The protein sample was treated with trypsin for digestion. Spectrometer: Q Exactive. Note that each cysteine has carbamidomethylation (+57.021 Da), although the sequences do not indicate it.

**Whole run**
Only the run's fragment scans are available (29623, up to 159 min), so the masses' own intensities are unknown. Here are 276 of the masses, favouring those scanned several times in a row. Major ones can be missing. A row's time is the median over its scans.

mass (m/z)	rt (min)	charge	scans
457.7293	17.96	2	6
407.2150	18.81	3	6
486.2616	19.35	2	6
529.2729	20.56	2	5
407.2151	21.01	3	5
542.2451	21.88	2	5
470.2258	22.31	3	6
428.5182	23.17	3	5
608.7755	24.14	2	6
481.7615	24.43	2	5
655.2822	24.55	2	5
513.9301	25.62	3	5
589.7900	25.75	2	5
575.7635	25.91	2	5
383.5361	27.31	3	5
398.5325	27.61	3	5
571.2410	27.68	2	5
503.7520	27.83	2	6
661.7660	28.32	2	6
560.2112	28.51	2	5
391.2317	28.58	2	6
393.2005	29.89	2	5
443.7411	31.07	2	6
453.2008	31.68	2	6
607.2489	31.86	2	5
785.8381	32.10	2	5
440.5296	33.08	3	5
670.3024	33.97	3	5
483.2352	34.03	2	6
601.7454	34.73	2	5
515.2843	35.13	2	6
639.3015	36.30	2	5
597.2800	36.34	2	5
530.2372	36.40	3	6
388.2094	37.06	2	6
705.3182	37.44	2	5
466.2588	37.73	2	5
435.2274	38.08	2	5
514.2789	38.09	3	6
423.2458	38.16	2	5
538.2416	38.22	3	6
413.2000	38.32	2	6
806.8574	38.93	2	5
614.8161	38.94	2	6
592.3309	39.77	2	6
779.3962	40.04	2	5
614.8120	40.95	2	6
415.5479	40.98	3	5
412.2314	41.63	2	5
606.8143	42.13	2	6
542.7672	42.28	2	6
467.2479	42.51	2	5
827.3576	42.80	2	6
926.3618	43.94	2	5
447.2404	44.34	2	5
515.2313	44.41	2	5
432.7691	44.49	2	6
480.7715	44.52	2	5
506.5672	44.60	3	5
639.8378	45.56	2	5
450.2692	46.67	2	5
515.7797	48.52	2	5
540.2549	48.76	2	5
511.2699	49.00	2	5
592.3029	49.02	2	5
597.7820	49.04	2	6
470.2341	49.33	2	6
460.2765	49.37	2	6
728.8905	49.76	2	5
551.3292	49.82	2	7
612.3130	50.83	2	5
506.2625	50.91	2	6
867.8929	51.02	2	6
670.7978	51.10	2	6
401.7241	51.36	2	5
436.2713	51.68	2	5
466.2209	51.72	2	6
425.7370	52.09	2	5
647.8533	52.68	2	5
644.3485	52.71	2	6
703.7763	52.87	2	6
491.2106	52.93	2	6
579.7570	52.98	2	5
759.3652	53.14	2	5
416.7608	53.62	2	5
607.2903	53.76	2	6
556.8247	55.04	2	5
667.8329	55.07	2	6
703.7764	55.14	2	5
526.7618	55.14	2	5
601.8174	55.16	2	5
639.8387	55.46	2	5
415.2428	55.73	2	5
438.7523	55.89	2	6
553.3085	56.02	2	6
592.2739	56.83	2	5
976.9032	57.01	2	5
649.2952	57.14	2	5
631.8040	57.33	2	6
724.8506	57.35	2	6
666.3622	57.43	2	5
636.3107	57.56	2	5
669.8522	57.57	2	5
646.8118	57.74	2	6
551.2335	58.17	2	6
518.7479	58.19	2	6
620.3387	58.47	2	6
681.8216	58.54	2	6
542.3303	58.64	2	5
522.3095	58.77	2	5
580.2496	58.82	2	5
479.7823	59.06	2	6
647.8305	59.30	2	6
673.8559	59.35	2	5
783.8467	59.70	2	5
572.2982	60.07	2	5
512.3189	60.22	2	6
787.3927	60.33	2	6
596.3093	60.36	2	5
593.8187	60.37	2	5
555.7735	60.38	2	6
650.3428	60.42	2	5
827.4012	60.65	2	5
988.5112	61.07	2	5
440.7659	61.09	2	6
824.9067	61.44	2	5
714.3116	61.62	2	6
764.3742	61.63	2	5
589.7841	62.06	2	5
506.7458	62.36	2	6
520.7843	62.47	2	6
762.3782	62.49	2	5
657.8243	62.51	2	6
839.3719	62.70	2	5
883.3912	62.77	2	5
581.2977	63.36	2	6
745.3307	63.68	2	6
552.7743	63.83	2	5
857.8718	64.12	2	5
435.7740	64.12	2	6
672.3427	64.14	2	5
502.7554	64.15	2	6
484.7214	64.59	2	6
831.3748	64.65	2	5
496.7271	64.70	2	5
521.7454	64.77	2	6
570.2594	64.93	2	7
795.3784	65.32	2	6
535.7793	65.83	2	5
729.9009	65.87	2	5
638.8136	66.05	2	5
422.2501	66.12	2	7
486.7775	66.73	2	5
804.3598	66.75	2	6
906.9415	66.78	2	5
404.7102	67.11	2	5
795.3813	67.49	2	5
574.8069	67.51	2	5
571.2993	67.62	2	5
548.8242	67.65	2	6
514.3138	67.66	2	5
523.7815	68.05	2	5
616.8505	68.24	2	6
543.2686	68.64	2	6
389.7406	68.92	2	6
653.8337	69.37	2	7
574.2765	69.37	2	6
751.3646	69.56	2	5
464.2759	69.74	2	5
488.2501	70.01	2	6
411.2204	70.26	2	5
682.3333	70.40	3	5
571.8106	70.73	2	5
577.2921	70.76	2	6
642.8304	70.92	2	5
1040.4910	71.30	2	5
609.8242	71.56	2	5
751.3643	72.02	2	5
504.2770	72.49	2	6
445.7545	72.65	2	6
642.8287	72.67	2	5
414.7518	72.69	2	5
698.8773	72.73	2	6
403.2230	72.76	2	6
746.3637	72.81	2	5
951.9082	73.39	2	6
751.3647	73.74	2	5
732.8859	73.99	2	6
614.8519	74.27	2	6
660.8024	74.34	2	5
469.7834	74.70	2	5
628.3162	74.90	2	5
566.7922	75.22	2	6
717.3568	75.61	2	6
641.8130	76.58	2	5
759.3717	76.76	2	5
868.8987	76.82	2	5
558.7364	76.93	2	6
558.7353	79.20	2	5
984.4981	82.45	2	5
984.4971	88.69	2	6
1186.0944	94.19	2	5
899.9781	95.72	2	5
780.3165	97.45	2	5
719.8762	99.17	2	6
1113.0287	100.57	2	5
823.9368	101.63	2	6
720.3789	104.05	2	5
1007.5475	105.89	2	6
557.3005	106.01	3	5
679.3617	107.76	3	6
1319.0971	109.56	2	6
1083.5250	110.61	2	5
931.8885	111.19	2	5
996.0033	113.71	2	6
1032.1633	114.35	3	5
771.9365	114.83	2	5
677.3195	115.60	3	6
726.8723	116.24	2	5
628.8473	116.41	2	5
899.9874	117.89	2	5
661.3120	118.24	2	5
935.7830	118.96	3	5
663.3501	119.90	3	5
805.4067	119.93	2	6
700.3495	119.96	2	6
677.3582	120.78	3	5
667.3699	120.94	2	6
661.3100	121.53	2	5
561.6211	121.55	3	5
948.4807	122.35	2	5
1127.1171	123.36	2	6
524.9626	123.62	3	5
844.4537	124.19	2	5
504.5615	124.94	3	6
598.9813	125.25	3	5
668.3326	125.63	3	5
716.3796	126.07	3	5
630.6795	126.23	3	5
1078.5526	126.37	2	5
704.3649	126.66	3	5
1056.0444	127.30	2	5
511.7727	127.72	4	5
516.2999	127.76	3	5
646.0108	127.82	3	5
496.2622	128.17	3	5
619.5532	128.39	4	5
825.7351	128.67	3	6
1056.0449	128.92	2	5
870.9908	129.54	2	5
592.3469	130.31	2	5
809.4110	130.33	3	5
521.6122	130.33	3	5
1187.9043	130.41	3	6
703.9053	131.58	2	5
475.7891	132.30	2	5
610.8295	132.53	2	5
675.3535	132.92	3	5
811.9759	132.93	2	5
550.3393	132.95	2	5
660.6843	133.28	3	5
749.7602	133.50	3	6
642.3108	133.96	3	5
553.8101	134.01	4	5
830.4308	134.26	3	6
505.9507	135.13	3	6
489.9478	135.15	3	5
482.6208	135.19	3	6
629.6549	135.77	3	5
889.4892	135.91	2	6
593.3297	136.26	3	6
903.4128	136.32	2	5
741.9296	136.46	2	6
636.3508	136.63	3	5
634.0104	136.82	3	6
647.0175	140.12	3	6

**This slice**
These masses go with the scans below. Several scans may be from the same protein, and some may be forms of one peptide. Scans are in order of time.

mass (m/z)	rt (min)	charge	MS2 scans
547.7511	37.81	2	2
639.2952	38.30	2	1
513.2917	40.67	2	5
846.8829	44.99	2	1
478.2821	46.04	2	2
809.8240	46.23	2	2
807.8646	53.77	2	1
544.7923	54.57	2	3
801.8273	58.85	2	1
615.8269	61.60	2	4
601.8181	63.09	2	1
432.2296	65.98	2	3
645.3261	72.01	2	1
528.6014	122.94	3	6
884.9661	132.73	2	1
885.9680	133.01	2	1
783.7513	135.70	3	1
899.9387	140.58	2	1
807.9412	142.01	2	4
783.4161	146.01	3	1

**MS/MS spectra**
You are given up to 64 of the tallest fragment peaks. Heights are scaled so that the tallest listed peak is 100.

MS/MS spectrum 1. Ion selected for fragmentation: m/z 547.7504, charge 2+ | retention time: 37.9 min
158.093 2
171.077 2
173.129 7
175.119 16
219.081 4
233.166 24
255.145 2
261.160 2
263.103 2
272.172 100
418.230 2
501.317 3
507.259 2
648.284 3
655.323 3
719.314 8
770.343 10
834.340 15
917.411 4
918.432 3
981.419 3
Fragment matches:
y1: 175.119
y2: 272.172
y5: 648.284
y6: 719.314
y7: 834.340
y8: 981.419
b2: 261.160
y1-NH3: 158.093
y2-NH3: 255.145
y7-CH4SO: 770.343
y8-CH4SO: 917.411
a2: 233.166
AM[Oxidation] internal: 219.081
FD internal: 263.103
Potential peptides:
1. IFDAM[Oxidation]NDPR (prob. 99%)

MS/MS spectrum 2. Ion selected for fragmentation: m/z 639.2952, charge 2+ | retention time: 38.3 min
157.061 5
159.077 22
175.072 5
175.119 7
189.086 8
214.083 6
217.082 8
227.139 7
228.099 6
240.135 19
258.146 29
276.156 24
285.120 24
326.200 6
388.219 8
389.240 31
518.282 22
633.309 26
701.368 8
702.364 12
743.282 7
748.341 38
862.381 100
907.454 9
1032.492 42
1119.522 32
Fragment matches:
y2: 276.156
y3: 389.240
y4: 518.282
y5: 633.309
y6: 748.341
y7: 862.381
y9: 1032.492
y10: 1119.522
b2: 159.077
y2-H2O: 258.146
b3-H2O: 228.099
b4-H2O: 285.120
b8-NH3: 743.282
SS-H2O internal: 157.061
SS internal: 175.072
Potential peptides:
1. ASSGLNDDEIEK (prob. 99%)

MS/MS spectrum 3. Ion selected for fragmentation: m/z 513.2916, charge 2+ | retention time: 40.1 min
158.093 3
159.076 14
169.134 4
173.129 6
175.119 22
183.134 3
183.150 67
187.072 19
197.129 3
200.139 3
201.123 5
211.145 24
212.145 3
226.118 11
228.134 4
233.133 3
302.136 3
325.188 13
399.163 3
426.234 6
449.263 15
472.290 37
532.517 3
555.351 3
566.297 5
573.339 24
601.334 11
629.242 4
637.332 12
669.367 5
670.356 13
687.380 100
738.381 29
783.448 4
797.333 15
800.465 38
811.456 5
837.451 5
Fragment matches:
y1: 175.119
y4: 472.290
y5: 573.339
y6: 687.380
y7: 800.465
y8^2+: 449.263
b3: 226.118
y1-NH3: 158.093
y6-H2O: 669.367
y6-NH3: 670.356
PV-CO internal: 169.134
VT-CO internal: 173.129
PL-CO internal: 183.150
PV internal: 197.129
LN-CO internal: 200.139
VT internal: 201.123
PL internal: 211.145
LN internal: 228.134
PLN internal: 325.188
PLNT internal: 426.234
Potential peptides:
1. GAPLNTPVTR (prob. 99%)

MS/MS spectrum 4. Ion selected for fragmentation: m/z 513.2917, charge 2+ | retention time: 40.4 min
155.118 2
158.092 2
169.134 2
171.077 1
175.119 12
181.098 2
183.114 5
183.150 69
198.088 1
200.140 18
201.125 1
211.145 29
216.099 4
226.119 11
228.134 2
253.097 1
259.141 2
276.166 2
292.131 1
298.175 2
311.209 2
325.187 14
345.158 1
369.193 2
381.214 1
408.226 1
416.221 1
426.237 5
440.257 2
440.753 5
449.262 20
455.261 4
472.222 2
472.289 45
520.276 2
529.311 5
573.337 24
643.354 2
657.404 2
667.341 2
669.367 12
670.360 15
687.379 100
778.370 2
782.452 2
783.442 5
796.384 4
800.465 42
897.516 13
The same precursor as scan 3 and at about the same time. Shared peaks include that scan's b3, y1, y4, y5, y6, y7 and y8^2+.
Fragment matches:
y1: 175.119
y2: 276.166
y4: 472.289
y5: 573.337
y6: 687.379
y7: 800.465
y8: 897.516
y8^2+: 449.262
b3: 226.119
y1-NH3: 158.092
y2-NH3: 259.141
y4-NH3: 455.261
y6-H2O: 669.367
y6-NH3: 670.360
y7-H2O: 782.452
y7-NH3: 783.442
y8-H2O^2+: 440.257
y8-NH3^2+: 440.753
VT-H2O internal: 183.114
PL-CO internal: 183.150
NT-H2O internal: 198.088
LN-CO internal: 200.140
VT internal: 201.125
PL internal: 211.145
NT internal: 216.099
LN internal: 228.134
TPV internal: 298.175
PLN internal: 325.187
PLNT internal: 426.237
Potential peptides:
1. GAPLNTPVTR (prob. 99%)

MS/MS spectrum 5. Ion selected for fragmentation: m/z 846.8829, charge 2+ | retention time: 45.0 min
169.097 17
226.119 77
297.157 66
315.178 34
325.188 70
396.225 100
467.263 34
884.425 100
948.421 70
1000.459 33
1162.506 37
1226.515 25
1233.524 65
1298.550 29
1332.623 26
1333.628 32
Fragment matches:
y10: 948.421
y12: 1226.515
b2: 169.097
b3: 297.157
b4: 396.225
b5: 467.263
PQV internal: 325.188
Potential peptides:
1. APQVAYDGPGTASDGMR (prob. 90%)

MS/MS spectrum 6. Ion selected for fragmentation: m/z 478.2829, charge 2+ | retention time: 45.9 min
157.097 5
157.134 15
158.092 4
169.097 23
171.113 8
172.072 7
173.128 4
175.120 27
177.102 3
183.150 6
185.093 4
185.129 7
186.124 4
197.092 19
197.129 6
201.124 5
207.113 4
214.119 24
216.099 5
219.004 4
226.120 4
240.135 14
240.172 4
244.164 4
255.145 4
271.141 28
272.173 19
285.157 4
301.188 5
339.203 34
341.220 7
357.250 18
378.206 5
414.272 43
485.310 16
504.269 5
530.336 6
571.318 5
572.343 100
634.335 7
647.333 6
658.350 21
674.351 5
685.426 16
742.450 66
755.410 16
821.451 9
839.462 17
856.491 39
Fragment matches:
y3: 357.250
y4: 414.272
y5: 485.310
y6: 572.343
y7: 685.426
y8: 742.450
y9: 856.491
b2: 214.119
b3: 271.141
y9-NH3: 839.462
b2-NH3: 197.092
a2: 186.124
GI internal: 171.113
NG internal: 172.072
IS-CO internal: 173.128
IS internal: 201.124
SAG internal: 216.099
AGP internal: 226.120
NGI internal: 285.157
AGPI internal: 339.203
Potential peptides:
1. VNGISAGPIK (prob. 99%)

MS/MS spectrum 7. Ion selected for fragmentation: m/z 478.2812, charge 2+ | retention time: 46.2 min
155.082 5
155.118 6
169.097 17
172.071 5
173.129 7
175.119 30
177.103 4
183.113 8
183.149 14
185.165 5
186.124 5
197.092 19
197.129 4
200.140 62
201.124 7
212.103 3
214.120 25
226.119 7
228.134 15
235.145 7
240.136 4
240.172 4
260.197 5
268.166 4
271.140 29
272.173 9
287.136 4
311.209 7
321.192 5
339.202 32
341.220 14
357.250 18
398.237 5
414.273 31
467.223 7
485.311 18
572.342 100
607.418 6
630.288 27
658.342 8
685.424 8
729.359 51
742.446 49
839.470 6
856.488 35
Same precursor as scan 6 and at about the same time. The peaks in common include scan 6's b3, y3, y4, y5, y6, y7, y8 and y9.
Fragment matches:
y2: 260.197
y3: 357.250
y4: 414.273
y5: 485.311
y6: 572.342
y7: 685.424
y8: 742.446
y9: 856.488
b2: 214.120
b3: 271.140
y9-NH3: 839.470
b2-NH3: 197.092
a2: 186.124
GP internal: 155.082
NG internal: 172.071
IS-CO internal: 173.129
IS-H2O internal: 183.113
IS internal: 201.124
AGP internal: 226.119
GPI internal: 268.166
AGPI internal: 339.202
Potential peptides:
1. VNGISAGPIK (prob. 99%)

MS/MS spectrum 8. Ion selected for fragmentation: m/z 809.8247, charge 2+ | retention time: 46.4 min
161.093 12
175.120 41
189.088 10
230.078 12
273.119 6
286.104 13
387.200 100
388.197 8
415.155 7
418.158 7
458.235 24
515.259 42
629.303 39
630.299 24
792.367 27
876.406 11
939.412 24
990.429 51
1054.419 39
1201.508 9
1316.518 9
Fragment matches:
y1: 175.120
y3: 387.200
y4: 458.235
y5: 515.259
y6: 629.303
y7: 792.367
y8: 939.412
y9: 1054.419
y10: 1201.508
b2: 189.088
b4: 418.158
y2-NH3: 273.119
y9-CH4SO: 990.429
b3-H2O: 286.104
a2: 161.093
DN internal: 230.078
Potential peptides:
1. TSDNFDM[Oxidation]YNGAPDR (prob. 99%)

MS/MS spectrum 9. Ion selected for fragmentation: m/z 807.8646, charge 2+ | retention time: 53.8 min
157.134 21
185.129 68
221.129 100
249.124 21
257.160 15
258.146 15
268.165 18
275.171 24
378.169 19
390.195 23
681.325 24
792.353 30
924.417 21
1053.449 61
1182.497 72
Fragment matches:
y2: 275.171
y3: 390.195
y6: 681.325
y8: 924.417
y9: 1053.449
y10: 1182.497
b2: 185.129
y2-H2O: 257.160
y2-NH3: 258.146
y7-NH3: 792.353
b3-H2O: 268.165
a2: 157.134
TF-CO internal: 221.129
TF internal: 249.124
TFE internal: 378.169
Potential peptides:
1. IATFEEDQGAYDQK (prob. 99%)

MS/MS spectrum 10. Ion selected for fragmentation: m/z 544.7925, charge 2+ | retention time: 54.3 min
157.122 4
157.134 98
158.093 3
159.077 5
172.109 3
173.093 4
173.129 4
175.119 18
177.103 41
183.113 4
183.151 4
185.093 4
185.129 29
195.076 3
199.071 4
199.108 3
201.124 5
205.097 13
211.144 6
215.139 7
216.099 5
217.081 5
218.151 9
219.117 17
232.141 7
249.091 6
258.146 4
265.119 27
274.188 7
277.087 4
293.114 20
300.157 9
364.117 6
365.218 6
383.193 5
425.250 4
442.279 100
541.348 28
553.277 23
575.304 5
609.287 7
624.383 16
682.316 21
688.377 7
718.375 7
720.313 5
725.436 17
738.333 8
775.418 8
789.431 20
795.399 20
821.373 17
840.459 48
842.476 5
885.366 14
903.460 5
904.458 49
Fragment matches:
y1: 175.119
y2: 232.141
y4: 442.279
y5: 541.348
y6: 688.377
y7: 789.431
y8: 904.458
b2: 185.129
b3: 300.157
y1-NH3: 158.093
y4-NH3: 425.250
y6-CH4SO: 624.383
y7-CH4SO: 725.436
y8-CH4SO: 840.459
b4-H2O: 383.193
a2: 157.134
PI-CO internal: 183.151
DT-H2O internal: 199.071
PI internal: 211.144
DT internal: 217.081
TM[Oxidation] internal: 249.091
DTM[Oxidation] internal: 364.117
Potential peptides:
1. AIDTM[Oxidation]VPIGR (prob. 99%)

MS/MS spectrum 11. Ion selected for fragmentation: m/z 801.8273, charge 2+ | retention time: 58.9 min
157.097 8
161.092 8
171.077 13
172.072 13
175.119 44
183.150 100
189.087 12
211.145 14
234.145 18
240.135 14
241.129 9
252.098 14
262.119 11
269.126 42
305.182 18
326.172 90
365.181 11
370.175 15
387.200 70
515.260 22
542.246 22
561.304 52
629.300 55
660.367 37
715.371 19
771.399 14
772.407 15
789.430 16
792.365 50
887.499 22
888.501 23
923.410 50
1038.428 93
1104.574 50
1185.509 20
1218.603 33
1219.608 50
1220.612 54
Compared with scan 8, the neutral mass is about 15.99 Da lighter. Shared peaks include scan 8's b2, y1, y3, y5, y6 and y7. Moved by the same mass: scan 8's y8 to 923.410, y9 to 1038.428, y10 to 1185.509.
Fragment matches:
y1: 175.119
y3: 387.200
y5: 515.260
y6: 629.300
y7: 792.365
y8: 923.410
y9: 1038.428
y10: 1185.509
b2: 189.087
y3-NH3: 370.175
b2-H2O: 171.077
a2: 161.092
Potential peptides:
1. TSDNFDMYNGAPDR (prob. 99%)
Likely also present: GNPLDTDVQVGAQASK, charge 2, m/z 800.40; its peaks: b2 172.072, y2 234.145, b3 269.126, y3 305.182, y6 561.304, y7 660.367, y9 887.499, y12 1218.603

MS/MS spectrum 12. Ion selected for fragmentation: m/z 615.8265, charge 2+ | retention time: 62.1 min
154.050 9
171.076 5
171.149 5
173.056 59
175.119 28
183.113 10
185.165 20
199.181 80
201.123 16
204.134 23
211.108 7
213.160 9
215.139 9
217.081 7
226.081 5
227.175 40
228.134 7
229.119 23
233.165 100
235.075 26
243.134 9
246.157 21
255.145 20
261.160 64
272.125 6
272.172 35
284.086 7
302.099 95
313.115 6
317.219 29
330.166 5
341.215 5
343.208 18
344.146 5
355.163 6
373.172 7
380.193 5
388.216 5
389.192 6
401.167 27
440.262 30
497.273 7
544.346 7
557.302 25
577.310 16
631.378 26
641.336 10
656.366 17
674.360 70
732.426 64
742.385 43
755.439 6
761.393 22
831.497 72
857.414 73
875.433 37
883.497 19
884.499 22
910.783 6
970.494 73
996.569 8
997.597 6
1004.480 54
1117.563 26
Fragment matches:
y1: 175.119
y2: 272.172
y3: 343.208
y5: 577.310
y6: 674.360
y7: 761.393
y8: 875.433
y9: 1004.480
y10: 1117.563
b2: 227.175
y2-NH3: 255.145
a2: 199.181
SPS internal: 272.125
Potential peptides:
1. LLENSPSFAPR (prob. 99%)

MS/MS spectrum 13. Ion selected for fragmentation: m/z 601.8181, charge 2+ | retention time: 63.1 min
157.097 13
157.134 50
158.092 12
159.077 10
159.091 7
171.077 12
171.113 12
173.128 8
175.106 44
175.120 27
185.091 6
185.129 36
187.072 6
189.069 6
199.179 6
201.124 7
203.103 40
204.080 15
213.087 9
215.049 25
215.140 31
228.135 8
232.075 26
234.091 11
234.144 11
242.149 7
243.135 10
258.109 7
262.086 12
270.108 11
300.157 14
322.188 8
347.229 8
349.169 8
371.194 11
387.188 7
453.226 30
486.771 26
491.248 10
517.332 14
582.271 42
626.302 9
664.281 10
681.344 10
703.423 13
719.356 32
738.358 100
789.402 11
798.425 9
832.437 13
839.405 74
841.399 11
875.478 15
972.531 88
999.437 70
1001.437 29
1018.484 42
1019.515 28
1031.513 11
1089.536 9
Fragment matches:
y2: 234.144
y3: 349.169
y5: 491.248
y7: 719.356
y8: 832.437
y11: 1089.536
b2: 185.129
b3: 242.149
b4: 371.194
a2: 157.134
Potential peptides:
1. LAGEILDAADSK (prob. 90%)
Likely also present: TTCTGVEMFR, charge 2, m/z 601.27; its peaks: y1 175.120, b2 203.103, y2 322.188, y3 453.226, y4 582.271, y6 738.358, y7 839.405, y8 999.437

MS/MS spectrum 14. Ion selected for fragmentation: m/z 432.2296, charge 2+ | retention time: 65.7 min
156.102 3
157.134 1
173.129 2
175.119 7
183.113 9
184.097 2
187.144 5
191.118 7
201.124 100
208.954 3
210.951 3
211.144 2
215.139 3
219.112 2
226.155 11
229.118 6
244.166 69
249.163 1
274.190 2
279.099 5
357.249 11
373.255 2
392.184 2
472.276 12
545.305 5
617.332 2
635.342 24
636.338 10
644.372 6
Fragment matches:
y2: 244.166
y3: 357.249
y4: 472.276
y5: 635.342
b2: 229.118
b3: 392.184
y2-H2O: 226.155
y5-H2O: 617.332
a2: 201.124
LP internal: 211.144
YD internal: 279.099
Potential peptides:
1. DLYDLPK (prob. 95%)

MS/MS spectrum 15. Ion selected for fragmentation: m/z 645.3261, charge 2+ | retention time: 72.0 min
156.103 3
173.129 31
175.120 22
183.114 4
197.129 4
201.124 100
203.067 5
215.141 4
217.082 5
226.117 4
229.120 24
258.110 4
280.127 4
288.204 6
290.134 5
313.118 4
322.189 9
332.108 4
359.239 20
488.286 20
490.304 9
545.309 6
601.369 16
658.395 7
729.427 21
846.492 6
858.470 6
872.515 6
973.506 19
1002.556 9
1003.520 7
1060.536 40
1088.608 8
Fragment matches:
y1: 175.120
y2: 288.204
y3: 359.239
y4: 488.286
y5: 601.369
y6: 729.427
y7: 858.470
y8: 973.506
y9: 1060.536
b2: 229.120
a2: 201.124
SD internal: 203.067
EQ internal: 258.110
SDE internal: 332.108
Potential peptides:
1. DLSDEQLEALR selected as M+1 (prob. 99%)

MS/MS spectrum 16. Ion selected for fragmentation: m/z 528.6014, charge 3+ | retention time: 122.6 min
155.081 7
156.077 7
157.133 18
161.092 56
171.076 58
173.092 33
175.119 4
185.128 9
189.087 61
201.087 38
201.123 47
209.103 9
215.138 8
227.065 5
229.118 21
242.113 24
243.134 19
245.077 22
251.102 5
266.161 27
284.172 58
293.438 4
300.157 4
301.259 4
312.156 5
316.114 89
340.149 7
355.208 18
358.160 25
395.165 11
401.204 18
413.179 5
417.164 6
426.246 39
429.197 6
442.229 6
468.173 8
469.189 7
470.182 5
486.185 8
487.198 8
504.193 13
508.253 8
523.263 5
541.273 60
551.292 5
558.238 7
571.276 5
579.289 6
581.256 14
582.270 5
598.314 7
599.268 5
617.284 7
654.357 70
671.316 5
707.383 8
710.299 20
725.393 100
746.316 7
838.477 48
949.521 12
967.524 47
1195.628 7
Fragment matches: no assignments
Potential peptides: unidentified

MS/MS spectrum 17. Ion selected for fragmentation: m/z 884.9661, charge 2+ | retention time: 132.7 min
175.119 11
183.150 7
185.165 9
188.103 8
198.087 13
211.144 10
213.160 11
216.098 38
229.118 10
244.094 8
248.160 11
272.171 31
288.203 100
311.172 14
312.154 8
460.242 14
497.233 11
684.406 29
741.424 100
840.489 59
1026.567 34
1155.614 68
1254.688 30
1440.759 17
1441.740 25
Fragment matches:
y1: 175.119
y2: 288.203
y6: 684.406
y7: 741.424
y8: 840.489
y9: 1026.567
y10: 1155.614
y11: 1254.688
y13: 1440.759
b2: 216.098
b2-H2O: 198.087
b3-H2O: 311.172
b3-NH3: 312.154
b5-H2O: 497.233
a2: 188.103
ID internal: 229.118
Potential peptides:
1. NTIDAVEWVGPALDLR (prob. 99%)

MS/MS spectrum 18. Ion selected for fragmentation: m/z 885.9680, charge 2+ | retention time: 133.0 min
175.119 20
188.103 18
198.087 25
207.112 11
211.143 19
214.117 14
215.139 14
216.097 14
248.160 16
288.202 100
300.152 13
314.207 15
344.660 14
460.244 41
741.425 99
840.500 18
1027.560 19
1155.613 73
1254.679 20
Fragment matches:
y1: 175.119
y2: 288.202
y7: 741.425
y8: 840.500
y10: 1155.613
y11: 1254.679
b2: 216.097
b2-H2O: 198.087
a2: 188.103
TI internal: 215.139
Potential peptides:
1. NTIDAVEWVGPALDLR selected as M+2 (prob. 90%)

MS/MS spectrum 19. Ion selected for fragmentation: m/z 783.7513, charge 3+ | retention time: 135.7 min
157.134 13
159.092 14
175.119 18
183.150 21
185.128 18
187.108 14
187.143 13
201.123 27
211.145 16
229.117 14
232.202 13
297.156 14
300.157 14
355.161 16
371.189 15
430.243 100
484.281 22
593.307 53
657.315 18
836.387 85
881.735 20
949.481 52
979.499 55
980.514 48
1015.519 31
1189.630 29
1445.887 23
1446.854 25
Fragment matches:
y1: 175.119
y4: 430.243
y5: 593.307
y5^2+: 297.156
y7: 836.387
y8: 949.481
b2: 185.128
b5: 484.281
a2: 157.134
LD-CO internal: 201.123
LD internal: 229.117
ALD internal: 300.157
Potential peptides:
1. LALDAIQLLGGNGYINEYPTGR selected as M+1 (prob. 80%)
2. LALDAIQLLGGN[Deamidated]GYINEYPTGR (prob. 10%)
The extra dalton could be deamidation or an isotope peak.

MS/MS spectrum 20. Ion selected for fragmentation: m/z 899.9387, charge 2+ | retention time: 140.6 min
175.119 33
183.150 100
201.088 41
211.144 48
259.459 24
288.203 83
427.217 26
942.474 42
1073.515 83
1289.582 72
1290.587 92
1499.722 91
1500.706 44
Fragment matches:
y1: 175.119
y2: 288.203
y8: 942.474
y9: 1073.515
y11: 1289.582
y13: 1499.722
b2: 201.088
PL-CO internal: 183.150
PL internal: 211.144
PLSE internal: 427.217
y11 isotope: 1290.587
Potential peptides:
1. AEVPLSEMFGYATDLR (prob. 90%)

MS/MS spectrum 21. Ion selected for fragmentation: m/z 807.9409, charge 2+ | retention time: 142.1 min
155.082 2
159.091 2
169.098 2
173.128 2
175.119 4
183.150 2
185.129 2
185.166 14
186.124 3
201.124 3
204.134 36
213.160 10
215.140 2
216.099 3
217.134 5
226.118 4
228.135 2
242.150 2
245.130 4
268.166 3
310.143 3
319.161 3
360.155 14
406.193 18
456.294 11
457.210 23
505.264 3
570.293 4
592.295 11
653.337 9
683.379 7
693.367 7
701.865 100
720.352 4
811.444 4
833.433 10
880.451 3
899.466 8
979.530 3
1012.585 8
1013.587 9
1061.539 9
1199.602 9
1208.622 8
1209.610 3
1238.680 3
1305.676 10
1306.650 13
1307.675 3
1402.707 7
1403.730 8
Fragment matches:
y2: 204.134
y3: 319.161
y4: 406.193
y5: 505.264
y6: 592.295
y7: 720.352
y8: 833.433
y10: 1061.539
y11: 1208.622
y12: 1305.676
y12^2+: 653.337
y13: 1402.707
y13^2+: 701.865
b2: 213.160
y2-H2O: 186.124
a2: 185.166
QS internal: 216.099
PF-CO internal: 217.134
LQ internal: 242.150
PF internal: 245.130
PFD internal: 360.155
PPFD internal: 457.210
PPFDI internal: 570.293
PPFDIL internal: 683.379
Potential peptides:
1. LVPPFDILQSVSDGK (prob. 99%)

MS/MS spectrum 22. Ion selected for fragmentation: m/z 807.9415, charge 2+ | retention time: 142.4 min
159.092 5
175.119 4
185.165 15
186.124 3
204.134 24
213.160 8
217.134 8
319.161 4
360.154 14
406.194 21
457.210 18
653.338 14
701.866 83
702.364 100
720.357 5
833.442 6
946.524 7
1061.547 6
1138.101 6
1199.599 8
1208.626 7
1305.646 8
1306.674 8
Same precursor as scan 21 and at about the same time. The peaks in common include that scan's y3, y4, y7, y8, y10, y11, y12^2+ and y13^2+.
Fragment matches:
y2: 204.134
y3: 319.161
y4: 406.194
y7: 720.357
y8: 833.442
y9: 946.524
y10: 1061.547
y11: 1208.626
y12^2+: 653.338
y13^2+: 701.866
b2: 213.160
y2-H2O: 186.124
a2: 185.165
PFD internal: 360.154
PPFD internal: 457.210
y13^2+ isotope: 702.364
Potential peptides:
1. LVPPFDILQSVSDGK (prob. 99%)

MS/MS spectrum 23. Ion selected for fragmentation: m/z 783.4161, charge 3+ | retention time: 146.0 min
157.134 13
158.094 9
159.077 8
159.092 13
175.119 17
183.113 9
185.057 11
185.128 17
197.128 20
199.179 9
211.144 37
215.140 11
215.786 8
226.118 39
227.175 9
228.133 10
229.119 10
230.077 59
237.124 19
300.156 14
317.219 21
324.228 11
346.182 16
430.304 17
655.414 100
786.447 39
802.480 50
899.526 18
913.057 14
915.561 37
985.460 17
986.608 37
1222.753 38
Fragment matches:
y3: 317.219
y4: 430.304
y6: 655.414
y7: 802.480
y8: 915.561
y9: 986.608
b2: 185.128
b3: 300.156
b9: 985.460
a2: 157.134
LT-H2O internal: 197.128
LT internal: 215.140
PQ internal: 226.118
NL internal: 228.133
DN internal: 230.077
Potential peptides:
1. LADNLEDDVLTYALFPQIGLK (prob. 90%)

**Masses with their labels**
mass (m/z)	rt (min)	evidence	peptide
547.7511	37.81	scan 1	IFDAM[Oxidation]NDPR
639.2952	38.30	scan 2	ASSGLNDDEIEK
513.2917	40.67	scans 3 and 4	GAPLNTPVTR
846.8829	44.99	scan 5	APQVAYDGPGTASDGMR
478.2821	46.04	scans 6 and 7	VNGISAGPIK
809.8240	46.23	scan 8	TSDNFDM[Oxidation]YNGAPDR
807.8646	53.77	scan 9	IATFEEDQGAYDQK
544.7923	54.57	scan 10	AIDTM[Oxidation]VPIGR
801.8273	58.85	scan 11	TSDNFDMYNGAPDR
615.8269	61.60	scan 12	LLENSPSFAPR
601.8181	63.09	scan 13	LAGEILDAADSK
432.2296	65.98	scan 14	DLYDLPK
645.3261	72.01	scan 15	DLSDEQLEALR selected as M+1
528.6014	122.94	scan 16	unknown
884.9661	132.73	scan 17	NTIDAVEWVGPALDLR
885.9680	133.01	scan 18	NTIDAVEWVGPALDLR selected as M+2
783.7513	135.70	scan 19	LALDAIQLLGGNGYINEYPTGR selected as M+1 (uncertain)
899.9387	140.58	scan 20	AEVPLSEMFGYATDLR
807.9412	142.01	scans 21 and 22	LVPPFDILQSVSDGK
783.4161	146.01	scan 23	LADNLEDDVLTYALFPQIGLK